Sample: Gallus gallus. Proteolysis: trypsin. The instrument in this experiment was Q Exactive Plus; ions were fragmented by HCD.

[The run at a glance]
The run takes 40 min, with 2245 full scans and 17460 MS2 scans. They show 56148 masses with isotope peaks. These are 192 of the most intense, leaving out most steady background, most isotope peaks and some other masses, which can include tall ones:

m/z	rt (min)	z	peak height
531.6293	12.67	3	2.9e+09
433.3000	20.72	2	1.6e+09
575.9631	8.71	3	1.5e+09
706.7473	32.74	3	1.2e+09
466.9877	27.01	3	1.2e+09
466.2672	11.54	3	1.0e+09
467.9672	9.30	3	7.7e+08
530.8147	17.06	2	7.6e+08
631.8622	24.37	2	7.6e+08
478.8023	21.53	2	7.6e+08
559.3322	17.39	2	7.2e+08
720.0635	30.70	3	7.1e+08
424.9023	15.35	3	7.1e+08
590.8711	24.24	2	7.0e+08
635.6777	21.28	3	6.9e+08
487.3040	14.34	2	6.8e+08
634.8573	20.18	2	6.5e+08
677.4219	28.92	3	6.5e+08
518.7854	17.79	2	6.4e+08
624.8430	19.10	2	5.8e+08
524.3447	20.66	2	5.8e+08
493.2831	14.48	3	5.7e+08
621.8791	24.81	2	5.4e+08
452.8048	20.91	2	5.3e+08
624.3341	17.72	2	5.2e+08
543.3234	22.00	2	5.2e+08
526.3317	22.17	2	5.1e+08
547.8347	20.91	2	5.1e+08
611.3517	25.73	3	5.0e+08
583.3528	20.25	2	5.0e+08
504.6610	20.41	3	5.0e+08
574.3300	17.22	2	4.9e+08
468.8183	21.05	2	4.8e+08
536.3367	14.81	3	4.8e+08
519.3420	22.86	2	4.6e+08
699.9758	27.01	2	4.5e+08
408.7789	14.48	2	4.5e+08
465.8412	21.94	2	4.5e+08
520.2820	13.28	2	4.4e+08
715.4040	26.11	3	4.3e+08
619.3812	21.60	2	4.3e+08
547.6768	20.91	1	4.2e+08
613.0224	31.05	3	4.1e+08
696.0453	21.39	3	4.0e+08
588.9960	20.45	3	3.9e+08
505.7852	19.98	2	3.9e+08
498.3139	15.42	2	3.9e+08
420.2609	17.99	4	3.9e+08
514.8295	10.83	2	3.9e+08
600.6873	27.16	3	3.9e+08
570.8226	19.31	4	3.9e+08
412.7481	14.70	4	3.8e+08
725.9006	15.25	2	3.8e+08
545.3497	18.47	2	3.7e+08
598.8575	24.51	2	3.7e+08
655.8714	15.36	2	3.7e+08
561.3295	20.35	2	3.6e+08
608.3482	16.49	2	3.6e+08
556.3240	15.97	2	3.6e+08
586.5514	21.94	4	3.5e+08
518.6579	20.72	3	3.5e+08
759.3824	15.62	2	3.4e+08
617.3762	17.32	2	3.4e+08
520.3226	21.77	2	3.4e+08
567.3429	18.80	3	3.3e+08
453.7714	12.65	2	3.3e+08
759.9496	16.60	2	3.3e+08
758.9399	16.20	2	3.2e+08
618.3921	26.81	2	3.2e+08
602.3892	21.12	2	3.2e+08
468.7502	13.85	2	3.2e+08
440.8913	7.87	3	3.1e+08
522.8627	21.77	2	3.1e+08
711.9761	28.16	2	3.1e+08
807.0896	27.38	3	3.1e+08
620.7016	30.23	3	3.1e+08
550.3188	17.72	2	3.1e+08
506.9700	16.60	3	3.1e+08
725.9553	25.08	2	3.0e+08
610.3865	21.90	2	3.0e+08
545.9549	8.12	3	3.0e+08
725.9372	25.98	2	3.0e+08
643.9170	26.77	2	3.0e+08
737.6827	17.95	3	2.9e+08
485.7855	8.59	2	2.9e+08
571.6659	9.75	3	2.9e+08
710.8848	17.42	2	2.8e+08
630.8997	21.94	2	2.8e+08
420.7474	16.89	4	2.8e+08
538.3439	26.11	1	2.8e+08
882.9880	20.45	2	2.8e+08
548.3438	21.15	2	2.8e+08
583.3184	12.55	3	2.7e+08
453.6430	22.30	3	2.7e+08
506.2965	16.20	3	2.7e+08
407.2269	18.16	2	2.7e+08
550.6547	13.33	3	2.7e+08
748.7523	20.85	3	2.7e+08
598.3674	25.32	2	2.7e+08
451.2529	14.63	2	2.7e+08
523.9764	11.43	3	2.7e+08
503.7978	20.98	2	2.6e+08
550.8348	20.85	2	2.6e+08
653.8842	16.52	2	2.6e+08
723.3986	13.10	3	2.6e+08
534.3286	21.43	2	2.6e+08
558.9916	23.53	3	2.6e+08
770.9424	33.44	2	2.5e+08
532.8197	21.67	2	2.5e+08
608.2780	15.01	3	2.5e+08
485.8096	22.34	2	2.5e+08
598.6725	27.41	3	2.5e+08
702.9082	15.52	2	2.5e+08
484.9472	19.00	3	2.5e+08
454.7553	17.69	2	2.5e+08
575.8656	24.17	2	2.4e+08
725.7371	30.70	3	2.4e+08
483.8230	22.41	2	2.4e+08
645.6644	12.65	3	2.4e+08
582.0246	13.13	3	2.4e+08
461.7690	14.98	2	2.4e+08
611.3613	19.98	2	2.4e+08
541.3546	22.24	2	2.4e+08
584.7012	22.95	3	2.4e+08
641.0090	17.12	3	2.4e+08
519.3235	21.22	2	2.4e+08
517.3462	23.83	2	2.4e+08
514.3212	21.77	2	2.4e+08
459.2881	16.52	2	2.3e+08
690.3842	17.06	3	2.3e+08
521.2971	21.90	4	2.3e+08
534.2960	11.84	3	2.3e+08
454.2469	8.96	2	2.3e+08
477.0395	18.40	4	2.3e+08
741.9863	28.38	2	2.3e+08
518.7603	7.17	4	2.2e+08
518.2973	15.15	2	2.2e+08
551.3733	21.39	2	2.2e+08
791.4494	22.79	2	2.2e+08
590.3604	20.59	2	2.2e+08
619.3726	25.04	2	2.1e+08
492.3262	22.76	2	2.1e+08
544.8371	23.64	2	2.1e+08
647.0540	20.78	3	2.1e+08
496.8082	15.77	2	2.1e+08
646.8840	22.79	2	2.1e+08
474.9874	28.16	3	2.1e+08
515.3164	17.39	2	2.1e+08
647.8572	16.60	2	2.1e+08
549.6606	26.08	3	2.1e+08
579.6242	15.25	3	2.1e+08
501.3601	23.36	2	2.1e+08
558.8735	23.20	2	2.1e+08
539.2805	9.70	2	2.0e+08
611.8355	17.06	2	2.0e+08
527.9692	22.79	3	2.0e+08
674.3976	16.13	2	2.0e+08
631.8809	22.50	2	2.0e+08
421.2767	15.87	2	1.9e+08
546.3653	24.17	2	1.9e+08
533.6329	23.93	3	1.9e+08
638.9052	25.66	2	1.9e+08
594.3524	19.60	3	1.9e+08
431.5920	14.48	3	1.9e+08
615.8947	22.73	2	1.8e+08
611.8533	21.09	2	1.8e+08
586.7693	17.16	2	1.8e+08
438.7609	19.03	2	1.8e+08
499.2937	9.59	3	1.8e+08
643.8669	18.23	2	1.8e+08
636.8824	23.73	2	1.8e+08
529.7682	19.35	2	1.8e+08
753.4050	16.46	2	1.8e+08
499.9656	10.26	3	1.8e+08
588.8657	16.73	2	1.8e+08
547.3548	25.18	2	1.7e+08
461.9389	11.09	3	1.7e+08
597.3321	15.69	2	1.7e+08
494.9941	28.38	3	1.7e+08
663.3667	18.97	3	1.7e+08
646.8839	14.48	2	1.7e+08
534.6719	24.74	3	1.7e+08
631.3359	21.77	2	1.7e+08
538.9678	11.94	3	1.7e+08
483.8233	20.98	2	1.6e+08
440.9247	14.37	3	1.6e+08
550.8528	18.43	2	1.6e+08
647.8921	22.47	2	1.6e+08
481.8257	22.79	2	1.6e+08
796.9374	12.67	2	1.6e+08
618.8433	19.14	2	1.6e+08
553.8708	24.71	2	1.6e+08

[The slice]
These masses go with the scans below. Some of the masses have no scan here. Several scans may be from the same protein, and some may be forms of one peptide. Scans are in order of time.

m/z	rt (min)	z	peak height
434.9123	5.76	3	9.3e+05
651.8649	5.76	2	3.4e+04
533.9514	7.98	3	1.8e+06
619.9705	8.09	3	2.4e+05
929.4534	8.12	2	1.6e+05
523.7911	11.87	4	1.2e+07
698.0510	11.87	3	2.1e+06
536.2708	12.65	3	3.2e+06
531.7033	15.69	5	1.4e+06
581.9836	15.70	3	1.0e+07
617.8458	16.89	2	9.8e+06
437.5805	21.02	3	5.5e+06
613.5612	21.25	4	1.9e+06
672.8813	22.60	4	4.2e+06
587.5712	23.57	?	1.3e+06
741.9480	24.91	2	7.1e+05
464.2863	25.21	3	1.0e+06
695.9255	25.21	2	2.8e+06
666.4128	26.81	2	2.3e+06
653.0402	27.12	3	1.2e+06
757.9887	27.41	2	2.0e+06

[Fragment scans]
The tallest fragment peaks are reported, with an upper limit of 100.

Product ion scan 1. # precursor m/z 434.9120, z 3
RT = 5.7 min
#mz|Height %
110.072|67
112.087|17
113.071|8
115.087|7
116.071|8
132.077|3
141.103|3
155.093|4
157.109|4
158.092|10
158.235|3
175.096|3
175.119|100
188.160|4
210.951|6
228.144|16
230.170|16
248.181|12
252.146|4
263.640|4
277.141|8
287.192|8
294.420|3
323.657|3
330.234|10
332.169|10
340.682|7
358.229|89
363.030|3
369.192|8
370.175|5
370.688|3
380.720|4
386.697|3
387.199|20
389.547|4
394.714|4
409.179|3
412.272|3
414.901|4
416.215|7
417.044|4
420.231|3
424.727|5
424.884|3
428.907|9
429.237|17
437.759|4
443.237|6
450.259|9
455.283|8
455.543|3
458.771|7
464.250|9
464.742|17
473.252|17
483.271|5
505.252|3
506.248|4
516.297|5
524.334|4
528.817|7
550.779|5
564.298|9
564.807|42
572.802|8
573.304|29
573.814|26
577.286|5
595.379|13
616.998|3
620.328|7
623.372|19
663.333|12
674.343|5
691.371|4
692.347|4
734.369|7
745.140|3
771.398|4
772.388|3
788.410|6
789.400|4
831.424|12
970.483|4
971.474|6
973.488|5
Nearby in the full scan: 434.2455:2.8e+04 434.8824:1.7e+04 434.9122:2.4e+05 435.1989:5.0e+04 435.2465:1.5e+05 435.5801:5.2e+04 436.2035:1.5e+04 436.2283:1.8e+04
Fragment matches:
110.072 → imm. H
112.087 → imm. R-NH3
157.109 → y1-H2O
158.092 → y1-NH3
175.119 → y1
230.170 → whole tag
263.640 → y4-NH3(2+)
287.192 → b1
330.234 → a2
332.169 → y5-NH3(2+)
340.682 → y5(2+)
358.229 → b2
369.192 → y3-H2O
370.175 → y3-NH3
380.720 → b6(2+)
387.199 → y3
416.215 → y7-NH3(2+)
424.727 → y7(2+)
428.907 → p-H2O(3+)
429.237 → p-NH3(3+)
450.259 → b7-NH3(2+)
455.283 → b3
458.771 → b7(2+)
464.250 → y8-H2O(2+)
464.742 → y8-NH3(2+)
473.252 → y8(2+)
506.248 → int(HRPD)
564.807 → b9(2+)
595.379 → a5
623.372 → b5
663.333 → y5-NH3
734.369 → y6-NH3
831.424 → y7-NH3
Peptide matches:
* [TMT6plex]-GAPPAHRPDR (0.99)

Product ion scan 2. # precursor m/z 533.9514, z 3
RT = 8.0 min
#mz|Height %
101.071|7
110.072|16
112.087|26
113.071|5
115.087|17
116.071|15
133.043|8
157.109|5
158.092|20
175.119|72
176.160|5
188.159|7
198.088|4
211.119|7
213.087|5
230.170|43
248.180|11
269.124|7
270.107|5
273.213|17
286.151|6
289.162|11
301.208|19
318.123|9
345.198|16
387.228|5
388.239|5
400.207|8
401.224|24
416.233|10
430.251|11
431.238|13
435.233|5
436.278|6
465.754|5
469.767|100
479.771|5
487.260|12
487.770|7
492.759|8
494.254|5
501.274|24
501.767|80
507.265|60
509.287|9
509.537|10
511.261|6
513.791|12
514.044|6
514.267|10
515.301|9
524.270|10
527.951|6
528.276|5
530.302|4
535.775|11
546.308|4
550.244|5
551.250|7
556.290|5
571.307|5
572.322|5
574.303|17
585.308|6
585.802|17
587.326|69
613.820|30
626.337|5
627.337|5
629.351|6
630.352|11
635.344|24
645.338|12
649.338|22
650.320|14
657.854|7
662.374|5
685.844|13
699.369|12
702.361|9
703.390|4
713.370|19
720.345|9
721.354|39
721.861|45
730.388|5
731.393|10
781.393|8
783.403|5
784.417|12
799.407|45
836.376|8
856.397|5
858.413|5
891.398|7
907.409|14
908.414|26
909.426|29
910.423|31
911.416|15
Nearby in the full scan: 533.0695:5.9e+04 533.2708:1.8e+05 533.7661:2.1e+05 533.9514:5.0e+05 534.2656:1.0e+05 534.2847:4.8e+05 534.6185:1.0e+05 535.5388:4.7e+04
Fragment matches:
101.071 → imm. Q
112.087 → imm. R-NH3
157.109 → y1-H2O
158.092 → y1-NH3
175.119 → y1
230.170 → whole tag
270.107 → int(PN[Deamidated]G)
273.213 → a1
286.151 → y2-NH3
301.208 → b1
400.207 → y8(2+)
401.224 → b6(2+)
430.251 → b2
431.238 → y4
507.265 → b8(2+)
527.951 → p-H2O(3+)
528.276 → p-NH3(3+)
530.302 → y5
535.775 → b9(2+)
546.308 → a4
556.290 → b4-H2O
574.303 → b4
585.308 → b10(2+)
585.802 → y12(2+)
587.326 → y6
613.820 → b11(2+)
627.337 → b5-H2O
645.338 → b5
649.338 → b12(2+)
650.320 → y13(2+)
702.361 → y7
713.370 → b13(2+)
784.417 → b6-NH3
799.407 → y8
Peptide matches:
* [TMT6plex]-AEGSARPN[Deamidated]GVGAQR (0.99)

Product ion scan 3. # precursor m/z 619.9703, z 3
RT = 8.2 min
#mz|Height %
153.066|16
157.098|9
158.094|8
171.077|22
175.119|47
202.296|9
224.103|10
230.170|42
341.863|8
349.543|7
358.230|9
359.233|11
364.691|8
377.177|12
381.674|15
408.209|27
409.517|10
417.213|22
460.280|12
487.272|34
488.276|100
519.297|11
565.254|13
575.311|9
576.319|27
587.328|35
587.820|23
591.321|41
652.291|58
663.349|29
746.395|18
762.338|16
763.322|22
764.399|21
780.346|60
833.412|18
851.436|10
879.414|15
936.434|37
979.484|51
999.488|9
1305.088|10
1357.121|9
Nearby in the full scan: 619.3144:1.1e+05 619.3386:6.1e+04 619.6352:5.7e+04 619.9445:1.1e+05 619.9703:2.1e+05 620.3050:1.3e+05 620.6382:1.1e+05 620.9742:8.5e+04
Fragment matches:
157.098 → int(GV)
158.094 → y1-NH3
175.119 → y1
230.170 → whole tag
377.177 → y3
381.674 → y7-H2O(2+)
519.297 → b3
565.254 → y5
576.319 → b4
652.291 → y6
663.349 → b5
746.395 → b6-H2O
762.338 → y7-H2O
763.322 → y7-NH3
764.399 → b6
780.346 → y7
833.412 → b7-H2O
851.436 → b7
879.414 → y8
936.434 → y9
979.484 → b9
Peptide matches:
* [TMT6plex]-STTGSTSAGVQSSTSN[Deamidated]R (0.98)

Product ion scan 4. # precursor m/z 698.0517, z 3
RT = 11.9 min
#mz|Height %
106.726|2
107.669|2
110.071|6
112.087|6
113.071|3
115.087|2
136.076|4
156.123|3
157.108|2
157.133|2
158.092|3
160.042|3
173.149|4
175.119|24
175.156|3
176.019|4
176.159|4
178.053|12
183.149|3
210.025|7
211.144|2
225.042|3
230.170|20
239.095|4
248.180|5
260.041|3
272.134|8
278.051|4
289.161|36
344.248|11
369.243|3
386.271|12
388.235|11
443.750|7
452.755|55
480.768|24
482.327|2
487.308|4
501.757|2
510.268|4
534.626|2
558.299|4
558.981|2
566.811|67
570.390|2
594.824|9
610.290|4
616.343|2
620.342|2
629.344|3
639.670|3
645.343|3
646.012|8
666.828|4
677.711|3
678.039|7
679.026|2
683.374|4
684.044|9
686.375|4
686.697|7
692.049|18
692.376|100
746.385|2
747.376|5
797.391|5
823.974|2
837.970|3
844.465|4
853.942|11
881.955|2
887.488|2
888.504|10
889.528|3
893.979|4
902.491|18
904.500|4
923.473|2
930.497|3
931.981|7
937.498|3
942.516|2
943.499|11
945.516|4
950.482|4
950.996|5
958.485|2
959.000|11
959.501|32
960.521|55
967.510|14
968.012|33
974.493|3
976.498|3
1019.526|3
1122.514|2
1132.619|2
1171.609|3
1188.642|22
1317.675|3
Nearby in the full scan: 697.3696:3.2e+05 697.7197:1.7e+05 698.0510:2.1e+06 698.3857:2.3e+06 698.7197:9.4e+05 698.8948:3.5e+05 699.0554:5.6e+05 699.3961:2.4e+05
Fragment matches:
112.087 → imm. R-NH3
157.108 → y1-H2O
158.092 → y1-NH3
175.119 → y1
230.170 → whole tag
272.134 → y2-NH3
289.161 → y2
386.271 → b1
388.235 → y4(2+)
443.750 → y5-H2O(2+)
452.755 → y5(2+)
480.768 → b7(2+)
482.327 → b2-NH3
487.308 → int(EK[TMT6plex])
501.757 → y6-NH3(2+)
510.268 → y6(2+)
558.299 → y7-NH3(2+)
566.811 → y7(2+)
570.390 → b3
594.824 → b9(2+)
692.049 → p-H2O(3+)
692.376 → p-NH3(3+)
797.391 → y12(2+)
837.970 → b11(2+)
853.942 → y13(2+)
887.488 → y5-NH3
893.979 → b12-NH3(2+)
902.491 → b12(2+)
904.500 → y5
942.516 → b7-H2O
943.499 → b7-NH3
950.996 → b13-NH3(2+)
959.501 → b13(2+)
960.521 → b7
1019.526 → y6
1132.619 → y7
1171.609 → b9-NH3
1188.642 → b9
1317.675 → b10
Peptide matches:
* [TMT6plex]-RLASTSDIDEK[TMT6plex]ENR (0.99)

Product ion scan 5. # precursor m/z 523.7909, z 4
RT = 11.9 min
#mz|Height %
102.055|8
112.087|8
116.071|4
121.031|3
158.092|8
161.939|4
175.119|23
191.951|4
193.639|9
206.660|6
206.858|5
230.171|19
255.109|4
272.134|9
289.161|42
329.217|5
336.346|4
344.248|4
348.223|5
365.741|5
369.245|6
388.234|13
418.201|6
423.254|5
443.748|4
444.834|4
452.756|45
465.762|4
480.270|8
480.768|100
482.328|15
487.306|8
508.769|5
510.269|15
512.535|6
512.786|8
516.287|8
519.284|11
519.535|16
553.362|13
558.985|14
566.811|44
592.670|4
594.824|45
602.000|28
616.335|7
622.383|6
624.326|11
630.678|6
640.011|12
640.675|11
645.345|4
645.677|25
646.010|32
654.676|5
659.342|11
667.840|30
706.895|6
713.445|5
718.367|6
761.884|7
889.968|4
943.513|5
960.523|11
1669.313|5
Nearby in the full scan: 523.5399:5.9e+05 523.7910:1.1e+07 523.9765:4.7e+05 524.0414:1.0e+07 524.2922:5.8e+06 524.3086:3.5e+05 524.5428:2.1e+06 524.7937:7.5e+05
The same neutral mass as scan 4, in a different charge state and at about the same time. The peaks in common include scan 4's b7(2+), b9(2+), y1, y2, y4(2+), y5(2+), y6(2+) and y7(2+).
Fragment matches:
102.055 → imm. E
112.087 → imm. R-NH3
158.092 → y1-NH3
175.119 → y1
193.639 → b1(2+)
230.171 → whole tag
272.134 → y2-NH3
289.161 → y2
329.217 → b4(2+)
388.234 → y4(2+)
418.201 → y3
423.254 → b6(2+)
443.748 → y5-H2O(2+)
452.756 → y5(2+)
480.768 → b7(2+)
482.328 → b2-NH3
487.306 → int(EK[TMT6plex])
510.269 → y6(2+)
519.284 → p-H2O(4+)
519.535 → p-NH3(4+)
553.362 → b3-NH3
558.985 → b11(3+)
566.811 → y7(2+)
594.824 → b9(2+)
602.000 → b12(3+)
624.326 → y8(2+)
640.011 → b13(3+)
659.342 → b10(2+)
667.840 → y9(2+)
718.367 → y10(2+)
761.884 → y11(2+)
960.523 → b7
Peptide matches:
* [TMT6plex]-RLASTSDIDEK[TMT6plex]ENR (0.99)

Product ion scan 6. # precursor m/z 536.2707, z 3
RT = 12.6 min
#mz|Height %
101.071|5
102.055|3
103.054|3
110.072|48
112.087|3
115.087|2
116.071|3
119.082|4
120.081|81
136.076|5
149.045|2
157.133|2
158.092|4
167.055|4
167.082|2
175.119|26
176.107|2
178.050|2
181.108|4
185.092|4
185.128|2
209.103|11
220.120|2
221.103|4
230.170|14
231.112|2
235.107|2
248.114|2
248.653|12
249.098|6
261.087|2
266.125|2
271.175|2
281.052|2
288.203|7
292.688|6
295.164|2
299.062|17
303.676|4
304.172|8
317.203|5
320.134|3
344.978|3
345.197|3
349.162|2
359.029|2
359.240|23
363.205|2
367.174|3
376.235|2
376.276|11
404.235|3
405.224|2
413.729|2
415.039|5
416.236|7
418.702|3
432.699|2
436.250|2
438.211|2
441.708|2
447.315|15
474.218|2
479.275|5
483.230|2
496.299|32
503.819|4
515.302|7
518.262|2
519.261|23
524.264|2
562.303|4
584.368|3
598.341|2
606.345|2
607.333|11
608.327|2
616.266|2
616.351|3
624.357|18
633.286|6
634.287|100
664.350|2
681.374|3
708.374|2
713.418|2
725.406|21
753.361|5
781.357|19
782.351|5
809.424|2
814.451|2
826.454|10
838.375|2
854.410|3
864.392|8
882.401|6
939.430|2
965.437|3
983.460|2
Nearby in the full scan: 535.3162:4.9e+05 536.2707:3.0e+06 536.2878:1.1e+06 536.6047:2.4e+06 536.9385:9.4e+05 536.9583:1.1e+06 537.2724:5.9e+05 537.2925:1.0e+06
Fragment matches:
101.071 → imm. Q
110.072 → imm. H
112.087 → imm. R-NH3
120.081 → imm. F
157.133 → int(AL-CO)
158.092 → y1-NH3
175.119 → y1
181.108 → int(HA-CO)
185.128 → int(AL)
209.103 → int(HA)
230.170 → whole tag
248.653 → y4(2+)
266.125 → int(QH)
271.175 → y2-NH3
288.203 → y2
304.172 → y5-NH3(2+)
317.203 → b1
349.162 → int(TQH-H2O)
359.240 → y3
363.205 → y6(2+)
367.174 → int(TQH)
376.235 → a2
404.235 → b2
413.729 → y7(2+)
438.211 → int(TQHA)
479.275 → y4-NH3
496.299 → y4
519.261 → b3
607.333 → y5-NH3
624.357 → y5
634.287 → b4
708.374 → y6-NH3
725.406 → y6
753.361 → a5
781.357 → b5
809.424 → y7-NH3
826.454 → y7
854.410 → a6
864.392 → b6-H2O
882.401 → b6
965.437 → b7-H2O
983.460 → b7
Peptide matches:
* [TMT6plex]-SSDDFTTQHALR (0.99)

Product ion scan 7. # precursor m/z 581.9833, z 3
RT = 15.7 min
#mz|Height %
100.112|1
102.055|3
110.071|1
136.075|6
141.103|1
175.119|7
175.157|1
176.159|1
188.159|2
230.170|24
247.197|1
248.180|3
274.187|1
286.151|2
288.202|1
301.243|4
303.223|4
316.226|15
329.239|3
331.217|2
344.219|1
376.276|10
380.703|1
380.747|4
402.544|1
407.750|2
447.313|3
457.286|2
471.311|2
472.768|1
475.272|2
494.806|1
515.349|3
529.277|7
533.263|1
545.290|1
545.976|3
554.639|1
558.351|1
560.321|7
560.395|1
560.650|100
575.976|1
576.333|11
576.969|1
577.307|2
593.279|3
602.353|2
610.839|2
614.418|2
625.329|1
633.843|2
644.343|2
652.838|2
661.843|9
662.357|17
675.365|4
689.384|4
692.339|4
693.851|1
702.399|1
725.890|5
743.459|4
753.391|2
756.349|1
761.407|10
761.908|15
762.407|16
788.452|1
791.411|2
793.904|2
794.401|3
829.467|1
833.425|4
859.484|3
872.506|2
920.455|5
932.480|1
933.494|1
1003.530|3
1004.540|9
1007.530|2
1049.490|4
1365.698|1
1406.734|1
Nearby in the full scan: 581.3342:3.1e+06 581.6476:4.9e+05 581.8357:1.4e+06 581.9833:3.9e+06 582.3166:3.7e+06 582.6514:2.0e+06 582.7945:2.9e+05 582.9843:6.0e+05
Fragment matches:
102.055 → imm. E
136.075 → imm. Y
230.170 → whole tag
303.223 → a1
316.226 → y3(2+)
331.217 → b1
376.276 → y1
380.747 → y4(2+)
494.806 → y6(2+)
515.349 → y2-NH3
529.277 → b3-CH4SO
560.650 → p-CH4SO(3+)
575.976 → p-H2O(3+)
576.333 → y7(2+)
593.279 → b3
614.418 → y3-NH3
625.329 → y8-NH3(2+)
633.843 → y8(2+)
692.339 → b4-CH4SO
743.459 → y4-NH3
756.349 → b4
791.411 → b5-CH4SO
872.506 → y5-NH3
920.455 → b6-CH4SO
1049.490 → b7-CH4SO
Peptide matches:
* [TMT6plex]-TM[Oxidation]DYVEEVRK[TMT6plex] (0.99)

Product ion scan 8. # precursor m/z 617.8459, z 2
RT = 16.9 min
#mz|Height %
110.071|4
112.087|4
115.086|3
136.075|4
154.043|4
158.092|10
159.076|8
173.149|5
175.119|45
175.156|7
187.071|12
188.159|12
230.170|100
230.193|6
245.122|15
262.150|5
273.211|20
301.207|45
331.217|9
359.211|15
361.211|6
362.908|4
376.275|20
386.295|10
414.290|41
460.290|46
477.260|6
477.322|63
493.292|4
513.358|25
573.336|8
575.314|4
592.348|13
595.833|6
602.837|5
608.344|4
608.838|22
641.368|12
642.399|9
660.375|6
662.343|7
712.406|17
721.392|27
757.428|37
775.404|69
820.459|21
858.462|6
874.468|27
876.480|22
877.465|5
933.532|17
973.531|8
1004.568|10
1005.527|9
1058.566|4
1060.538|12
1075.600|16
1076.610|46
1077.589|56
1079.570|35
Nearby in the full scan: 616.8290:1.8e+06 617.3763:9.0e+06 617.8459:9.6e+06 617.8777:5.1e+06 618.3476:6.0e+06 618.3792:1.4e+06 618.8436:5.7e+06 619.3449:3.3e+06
Fragment matches:
112.087 → imm. R-NH3
158.092 → y1-NH3
175.119 → y1
230.170 → whole tag
245.122 → y2-NH3
262.150 → y2
331.217 → a1
359.211 → b1
460.290 → y4
573.336 → b3
575.314 → y5
608.838 → p-H2O(2+)
660.375 → b4
662.343 → y6
757.428 → y7-H2O
775.404 → b5
858.462 → y8-H2O
874.468 → b6
876.480 → y8
973.531 → b7
Peptide matches:
* [TMT6plex]-ETISDVVSR (0.99)
Probably co-isolated: [TMT6plex]-ALVEDTK[TMT6plex] (2+, m/z 617.38): y1 376.275, b2 414.290, y2 477.322, b3 513.358, y3 592.348, b4 642.399, y4 721.392, y5 820.459

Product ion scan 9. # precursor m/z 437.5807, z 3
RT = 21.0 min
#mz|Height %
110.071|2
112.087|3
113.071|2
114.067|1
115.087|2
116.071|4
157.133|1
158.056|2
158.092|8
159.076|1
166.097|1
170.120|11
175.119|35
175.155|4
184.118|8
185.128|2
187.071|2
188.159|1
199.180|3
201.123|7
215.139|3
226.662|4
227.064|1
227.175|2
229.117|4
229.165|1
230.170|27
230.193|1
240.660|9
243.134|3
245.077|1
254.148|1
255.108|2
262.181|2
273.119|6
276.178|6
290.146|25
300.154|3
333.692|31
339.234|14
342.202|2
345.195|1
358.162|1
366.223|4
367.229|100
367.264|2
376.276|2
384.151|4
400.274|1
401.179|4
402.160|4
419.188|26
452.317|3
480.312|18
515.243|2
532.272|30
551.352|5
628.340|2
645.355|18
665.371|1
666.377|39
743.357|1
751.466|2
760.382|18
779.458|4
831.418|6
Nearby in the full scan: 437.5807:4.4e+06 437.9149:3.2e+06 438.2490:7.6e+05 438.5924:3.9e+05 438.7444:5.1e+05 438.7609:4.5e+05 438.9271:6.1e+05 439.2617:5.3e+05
Fragment matches:
110.071 → imm. H
112.087 → imm. R-NH3
157.133 → int(LA-CO)
158.092 → y1-NH3
159.076 → int(AD-CO)
175.119 → y1
184.118 → b1(2+)
185.128 → int(LA)
187.071 → int(AD)
199.180 → int(LL-CO)
201.123 → int(DL-CO)
215.139 → int(LE-CO)
227.064 → int(ED-H2O)
227.175 → int(LL)
229.117 → int(DL)
230.170 → whole tag
240.660 → b2(2+)
243.134 → int(LE)
245.077 → int(ED)
273.119 → y2-NH3
276.178 → b3(2+)
290.146 → y2
300.154 → int(LAD)
333.692 → b4(2+)
339.234 → a1
342.202 → int(DLL)
358.162 → int(LED)
367.229 → b1
401.179 → y3-H2O
402.160 → y3-NH3
419.188 → y3
452.317 → a2
480.312 → b2
515.243 → y4-NH3
532.272 → y4
551.352 → b3
645.355 → y5
666.377 → b4
743.357 → y6-NH3
751.466 → a5
760.382 → y6
779.458 → b5
831.418 → y7
Peptide matches:
* [TMT6plex]-HLADLLEDR (0.99)

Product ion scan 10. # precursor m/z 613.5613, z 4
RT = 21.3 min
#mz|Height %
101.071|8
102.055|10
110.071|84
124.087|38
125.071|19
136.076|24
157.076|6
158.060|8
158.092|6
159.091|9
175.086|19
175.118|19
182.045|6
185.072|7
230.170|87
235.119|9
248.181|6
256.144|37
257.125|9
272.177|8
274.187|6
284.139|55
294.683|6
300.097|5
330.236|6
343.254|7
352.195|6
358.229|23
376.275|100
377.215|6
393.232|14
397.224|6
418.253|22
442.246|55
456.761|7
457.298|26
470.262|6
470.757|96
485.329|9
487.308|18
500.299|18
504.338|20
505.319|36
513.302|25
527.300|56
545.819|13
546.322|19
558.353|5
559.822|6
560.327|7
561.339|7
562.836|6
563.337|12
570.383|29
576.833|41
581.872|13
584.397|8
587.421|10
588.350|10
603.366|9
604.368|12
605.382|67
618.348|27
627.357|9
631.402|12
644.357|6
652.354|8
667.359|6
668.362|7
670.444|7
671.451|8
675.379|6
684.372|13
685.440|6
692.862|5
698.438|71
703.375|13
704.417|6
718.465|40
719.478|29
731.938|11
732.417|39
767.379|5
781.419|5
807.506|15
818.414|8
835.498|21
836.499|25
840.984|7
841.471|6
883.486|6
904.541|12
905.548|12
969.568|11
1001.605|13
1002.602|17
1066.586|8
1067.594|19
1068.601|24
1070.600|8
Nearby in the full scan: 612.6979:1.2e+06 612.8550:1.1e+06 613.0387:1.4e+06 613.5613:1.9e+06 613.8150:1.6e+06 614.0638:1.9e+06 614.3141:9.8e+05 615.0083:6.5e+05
Fragment matches: none
Peptide matches: not identified

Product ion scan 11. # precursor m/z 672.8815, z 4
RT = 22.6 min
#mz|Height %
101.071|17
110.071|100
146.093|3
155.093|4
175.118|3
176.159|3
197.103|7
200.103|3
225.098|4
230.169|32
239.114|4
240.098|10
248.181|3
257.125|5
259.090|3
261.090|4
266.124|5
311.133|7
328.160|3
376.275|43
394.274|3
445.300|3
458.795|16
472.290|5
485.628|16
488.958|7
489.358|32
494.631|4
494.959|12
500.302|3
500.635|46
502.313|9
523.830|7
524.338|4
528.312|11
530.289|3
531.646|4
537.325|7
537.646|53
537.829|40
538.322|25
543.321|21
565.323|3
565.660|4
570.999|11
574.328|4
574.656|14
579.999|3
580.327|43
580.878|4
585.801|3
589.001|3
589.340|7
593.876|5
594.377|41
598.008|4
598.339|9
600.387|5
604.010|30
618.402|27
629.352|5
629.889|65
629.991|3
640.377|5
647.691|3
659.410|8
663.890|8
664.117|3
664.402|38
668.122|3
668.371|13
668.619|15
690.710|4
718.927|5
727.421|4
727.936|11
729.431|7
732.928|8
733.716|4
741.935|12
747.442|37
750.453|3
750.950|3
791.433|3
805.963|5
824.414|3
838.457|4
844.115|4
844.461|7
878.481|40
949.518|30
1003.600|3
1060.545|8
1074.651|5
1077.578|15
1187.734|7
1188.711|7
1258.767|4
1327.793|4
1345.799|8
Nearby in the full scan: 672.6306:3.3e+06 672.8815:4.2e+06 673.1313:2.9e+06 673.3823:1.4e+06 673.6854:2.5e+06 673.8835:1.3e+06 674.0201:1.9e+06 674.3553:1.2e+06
Fragment matches: none
Peptide matches: not identified

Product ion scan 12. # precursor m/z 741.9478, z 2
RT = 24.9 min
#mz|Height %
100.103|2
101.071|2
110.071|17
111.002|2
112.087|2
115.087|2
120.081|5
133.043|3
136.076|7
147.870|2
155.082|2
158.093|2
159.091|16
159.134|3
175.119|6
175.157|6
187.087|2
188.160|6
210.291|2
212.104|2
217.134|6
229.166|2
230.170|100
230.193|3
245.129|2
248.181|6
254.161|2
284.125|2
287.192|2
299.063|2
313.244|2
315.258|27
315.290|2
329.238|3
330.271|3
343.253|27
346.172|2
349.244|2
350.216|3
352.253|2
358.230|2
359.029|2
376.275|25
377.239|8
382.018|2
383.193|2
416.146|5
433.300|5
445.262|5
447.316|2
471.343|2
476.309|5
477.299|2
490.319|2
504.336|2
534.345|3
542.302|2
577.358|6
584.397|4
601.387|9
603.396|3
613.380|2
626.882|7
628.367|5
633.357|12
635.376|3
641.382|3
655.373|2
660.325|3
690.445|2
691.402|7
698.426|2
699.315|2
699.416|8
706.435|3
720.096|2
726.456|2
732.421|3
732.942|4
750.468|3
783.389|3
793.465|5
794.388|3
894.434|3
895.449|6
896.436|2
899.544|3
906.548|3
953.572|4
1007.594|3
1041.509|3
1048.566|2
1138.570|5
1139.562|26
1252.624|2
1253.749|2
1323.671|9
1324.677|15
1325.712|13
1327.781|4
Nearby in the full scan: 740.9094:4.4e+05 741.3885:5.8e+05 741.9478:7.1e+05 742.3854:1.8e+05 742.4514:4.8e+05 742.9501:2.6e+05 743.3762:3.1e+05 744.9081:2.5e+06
Fragment matches:
120.081 → imm. F
230.170 → whole tag
349.244 → a1
376.275 → y1
377.239 → b1
445.262 → y7-NH3(2+)
447.316 → y2
476.309 → b2
534.345 → y3
577.358 → b3
690.445 → b4
706.435 → y5
732.942 → p-H2O(2+)
793.465 → y6
906.548 → y7
1007.594 → y8
Peptide matches:
* [TMT6plex]-FVTLSATSAK[TMT6plex] (0.90)

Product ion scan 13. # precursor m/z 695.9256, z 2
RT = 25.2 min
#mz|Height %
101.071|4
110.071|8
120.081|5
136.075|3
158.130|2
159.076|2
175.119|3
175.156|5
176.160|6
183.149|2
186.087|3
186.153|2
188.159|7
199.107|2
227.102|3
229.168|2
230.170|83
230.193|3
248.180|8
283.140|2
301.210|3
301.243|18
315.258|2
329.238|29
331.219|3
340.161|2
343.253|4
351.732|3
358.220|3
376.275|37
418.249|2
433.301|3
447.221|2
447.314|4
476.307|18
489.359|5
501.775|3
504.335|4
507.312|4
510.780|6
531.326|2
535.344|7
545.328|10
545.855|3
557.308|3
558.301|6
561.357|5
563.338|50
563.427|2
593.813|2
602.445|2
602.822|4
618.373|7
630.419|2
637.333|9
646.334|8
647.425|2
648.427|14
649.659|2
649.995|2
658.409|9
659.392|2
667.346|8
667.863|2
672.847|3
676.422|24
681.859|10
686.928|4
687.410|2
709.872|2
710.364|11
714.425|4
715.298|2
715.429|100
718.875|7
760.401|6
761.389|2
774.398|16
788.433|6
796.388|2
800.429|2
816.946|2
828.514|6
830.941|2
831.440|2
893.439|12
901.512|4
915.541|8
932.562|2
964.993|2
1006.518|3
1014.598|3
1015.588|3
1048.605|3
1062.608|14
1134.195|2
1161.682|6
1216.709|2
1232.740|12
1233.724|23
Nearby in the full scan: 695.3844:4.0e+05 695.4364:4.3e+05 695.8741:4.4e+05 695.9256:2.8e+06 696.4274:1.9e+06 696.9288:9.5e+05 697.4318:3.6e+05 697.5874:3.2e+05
Fragment matches:
101.071 → imm. Q
120.081 → imm. F
186.087 → int(GQ)
230.170 → whole tag
301.243 → a1
329.238 → b1
340.161 → int(PGGQ)
358.220 → y5(2+)
376.275 → y1
476.307 → b2
504.335 → y2
535.344 → a3
545.328 → b3-H2O
561.357 → y3
563.338 → b3
618.373 → y4
648.427 → a4
658.409 → b4-H2O
676.422 → b4
686.928 → p-H2O(2+)
687.410 → p-NH3(2+)
715.429 → y5
828.514 → y6
915.541 → y7
1015.588 → b8
1062.608 → y8
Peptide matches:
* [TMT6plex]-VFSIPGGQK[TMT6plex] (0.99)

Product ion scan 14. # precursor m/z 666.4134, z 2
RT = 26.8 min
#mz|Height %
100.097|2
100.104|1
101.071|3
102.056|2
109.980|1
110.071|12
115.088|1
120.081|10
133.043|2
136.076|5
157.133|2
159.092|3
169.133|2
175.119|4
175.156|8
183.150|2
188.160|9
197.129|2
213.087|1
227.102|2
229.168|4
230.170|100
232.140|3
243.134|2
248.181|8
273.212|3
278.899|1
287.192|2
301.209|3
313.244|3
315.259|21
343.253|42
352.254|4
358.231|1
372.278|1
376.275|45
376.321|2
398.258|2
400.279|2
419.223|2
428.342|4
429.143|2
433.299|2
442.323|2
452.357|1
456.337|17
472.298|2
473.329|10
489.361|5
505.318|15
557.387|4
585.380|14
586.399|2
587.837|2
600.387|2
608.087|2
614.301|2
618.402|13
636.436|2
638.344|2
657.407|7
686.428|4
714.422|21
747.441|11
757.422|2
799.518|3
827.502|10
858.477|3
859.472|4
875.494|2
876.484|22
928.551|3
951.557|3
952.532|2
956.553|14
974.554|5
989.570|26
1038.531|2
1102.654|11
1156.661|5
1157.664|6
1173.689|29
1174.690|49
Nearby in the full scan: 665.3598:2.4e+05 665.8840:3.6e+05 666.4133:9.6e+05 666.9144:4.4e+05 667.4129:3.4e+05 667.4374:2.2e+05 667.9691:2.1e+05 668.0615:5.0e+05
Fragment matches:
102.056 → imm. E
230.170 → whole tag
243.134 → int(LE)
315.259 → a1
343.253 → b1
376.275 → y1
428.342 → a2
456.337 → b2
505.318 → y2
557.387 → a3
585.380 → b3
600.387 → y3-H2O
618.402 → y3
657.407 → p-H2O(2+)
686.428 → a4
714.422 → b4
747.441 → y4
827.502 → b5
858.477 → y5-H2O
876.484 → y5
928.551 → a6
956.553 → b6
989.570 → y6
Peptide matches:
* [TMT6plex]-LLEEIEK[TMT6plex] (0.30)
* [TMT6plex]-ILEELEK[TMT6plex] (0.30)
* [TMT6plex]-IIEELEK[TMT6plex] (0.20)
* [TMT6plex]-LIEELEK[TMT6plex] (0.05)
Mass alone cannot separate the I and L versions.

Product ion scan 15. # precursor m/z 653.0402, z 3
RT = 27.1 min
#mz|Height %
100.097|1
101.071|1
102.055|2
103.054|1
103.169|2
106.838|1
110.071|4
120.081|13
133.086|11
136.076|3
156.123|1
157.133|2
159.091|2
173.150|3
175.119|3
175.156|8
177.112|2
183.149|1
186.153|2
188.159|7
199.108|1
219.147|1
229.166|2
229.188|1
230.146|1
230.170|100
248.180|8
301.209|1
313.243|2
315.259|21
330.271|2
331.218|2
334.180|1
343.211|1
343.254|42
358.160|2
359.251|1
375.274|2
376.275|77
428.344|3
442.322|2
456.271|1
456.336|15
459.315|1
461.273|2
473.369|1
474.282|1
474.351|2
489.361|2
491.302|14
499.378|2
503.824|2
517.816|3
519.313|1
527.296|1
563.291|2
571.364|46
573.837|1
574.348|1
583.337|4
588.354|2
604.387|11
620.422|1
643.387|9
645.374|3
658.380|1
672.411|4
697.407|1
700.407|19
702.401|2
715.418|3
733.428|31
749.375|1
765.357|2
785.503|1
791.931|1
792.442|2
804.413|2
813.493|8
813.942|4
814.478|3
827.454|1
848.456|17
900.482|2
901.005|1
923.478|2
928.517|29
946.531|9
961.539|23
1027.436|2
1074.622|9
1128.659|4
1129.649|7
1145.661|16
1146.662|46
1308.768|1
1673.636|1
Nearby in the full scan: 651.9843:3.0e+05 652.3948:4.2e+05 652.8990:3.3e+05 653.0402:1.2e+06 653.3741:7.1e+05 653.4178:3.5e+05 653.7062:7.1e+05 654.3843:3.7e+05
Fragment matches: none
Peptide matches: no confident match

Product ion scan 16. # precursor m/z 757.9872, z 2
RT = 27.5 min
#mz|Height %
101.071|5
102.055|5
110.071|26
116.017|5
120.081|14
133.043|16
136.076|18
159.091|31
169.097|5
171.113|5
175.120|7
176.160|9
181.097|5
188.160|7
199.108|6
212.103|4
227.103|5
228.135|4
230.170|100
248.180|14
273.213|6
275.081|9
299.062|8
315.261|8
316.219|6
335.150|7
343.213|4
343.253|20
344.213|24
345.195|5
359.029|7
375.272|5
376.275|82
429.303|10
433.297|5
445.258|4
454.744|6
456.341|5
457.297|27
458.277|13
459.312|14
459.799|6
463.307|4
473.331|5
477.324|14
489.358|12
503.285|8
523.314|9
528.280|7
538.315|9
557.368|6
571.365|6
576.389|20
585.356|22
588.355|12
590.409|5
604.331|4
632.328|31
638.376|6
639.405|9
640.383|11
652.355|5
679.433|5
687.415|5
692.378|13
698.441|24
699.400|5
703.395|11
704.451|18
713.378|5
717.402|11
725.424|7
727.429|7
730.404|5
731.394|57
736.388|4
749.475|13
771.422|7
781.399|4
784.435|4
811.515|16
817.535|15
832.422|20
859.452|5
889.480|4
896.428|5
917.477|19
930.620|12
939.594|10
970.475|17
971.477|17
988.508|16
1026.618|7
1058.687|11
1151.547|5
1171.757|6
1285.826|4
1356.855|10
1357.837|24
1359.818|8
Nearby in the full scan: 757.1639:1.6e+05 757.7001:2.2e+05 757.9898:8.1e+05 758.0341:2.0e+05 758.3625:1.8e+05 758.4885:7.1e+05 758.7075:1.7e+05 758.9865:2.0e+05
Fragment matches:
101.071 → imm. Q
230.170 → whole tag
316.219 → a1
344.213 → b1
376.275 → y1
429.303 → a2
457.297 → b2
489.358 → y2
557.368 → a3
576.389 → y3
585.356 → b3
687.415 → y4-NH3
698.441 → b4
704.451 → y4
749.475 → p-NH3(2+)
811.515 → b5
817.535 → y5
930.620 → y6
939.594 → b6
1026.618 → b7
1058.687 → y7
1171.757 → y8
Peptide matches:
* [TMT6plex]-NIQLIQSIK[TMT6plex] (0.99)

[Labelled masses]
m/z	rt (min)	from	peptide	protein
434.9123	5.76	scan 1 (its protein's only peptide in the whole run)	[TMT6plex]-GAPPAHRPDR	SIRT1 (rests on one peptide)
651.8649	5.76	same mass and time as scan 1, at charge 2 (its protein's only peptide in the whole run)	[TMT6plex]-GAPPAHRPDR	SIRT1 (rests on one peptide)
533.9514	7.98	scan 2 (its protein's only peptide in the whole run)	[TMT6plex]-AEGSARPN[Deamidated]GVGAQR	SCARF2 (rests on one peptide)
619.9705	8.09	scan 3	[TMT6plex]-STTGSTSAGVQSSTSN[Deamidated]R	PPP1R12A
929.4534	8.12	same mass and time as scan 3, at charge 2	[TMT6plex]-STTGSTSAGVQSSTSN[Deamidated]R	PPP1R12A
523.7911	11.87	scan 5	[TMT6plex]-RLASTSDIDEK[TMT6plex]ENR	PPP1R12A
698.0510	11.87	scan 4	[TMT6plex]-RLASTSDIDEK[TMT6plex]ENR	PPP1R12A
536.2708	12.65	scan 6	[TMT6plex]-SSDDFTTQHALR	KIF4
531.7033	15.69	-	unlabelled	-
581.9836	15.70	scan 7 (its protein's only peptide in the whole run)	[TMT6plex]-TM[Oxidation]DYVEEVRK[TMT6plex]	VAT1 (rests on one peptide)
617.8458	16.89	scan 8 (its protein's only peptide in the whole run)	[TMT6plex]-ETISDVVSR	POGLUT1 (rests on one peptide)
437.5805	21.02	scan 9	[TMT6plex]-HLADLLEDR	KIF4
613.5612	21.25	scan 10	unlabelled	-
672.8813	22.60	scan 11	unlabelled	-
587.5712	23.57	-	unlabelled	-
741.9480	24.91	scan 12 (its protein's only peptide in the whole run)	[TMT6plex]-FVTLSATSAK[TMT6plex]	WRNIP1 (rests on one peptide)
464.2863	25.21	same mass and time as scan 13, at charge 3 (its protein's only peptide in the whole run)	[TMT6plex]-VFSIPGGQK[TMT6plex]	WIPI1 (rests on one peptide)
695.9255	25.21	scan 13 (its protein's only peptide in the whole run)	[TMT6plex]-VFSIPGGQK[TMT6plex]	WIPI1 (rests on one peptide)
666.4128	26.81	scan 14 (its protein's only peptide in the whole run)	[TMT6plex]-LLEEIEK[TMT6plex] (I or L uncertain)	N4BP1 (rests on one peptide)
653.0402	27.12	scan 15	unlabelled	-
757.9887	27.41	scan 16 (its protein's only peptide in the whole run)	[TMT6plex]-NIQLIQSIK[TMT6plex]	ZNF598 (rests on one peptide)

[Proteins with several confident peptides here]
- Scans 3, 4 and 5: 2 peptides of Protein phosphatase 1 regulatory subunit 12A (PPP1R12A, Q90623). These scans cover residues 499-512 and 595-611 of its 1004 residues.
- Scans 6 and 9: 2 peptides of Chromosome-associated kinesin KIF4 (KIF4, Q90640). These scans cover residues 513-524 and 769-777 of its 1225 residues.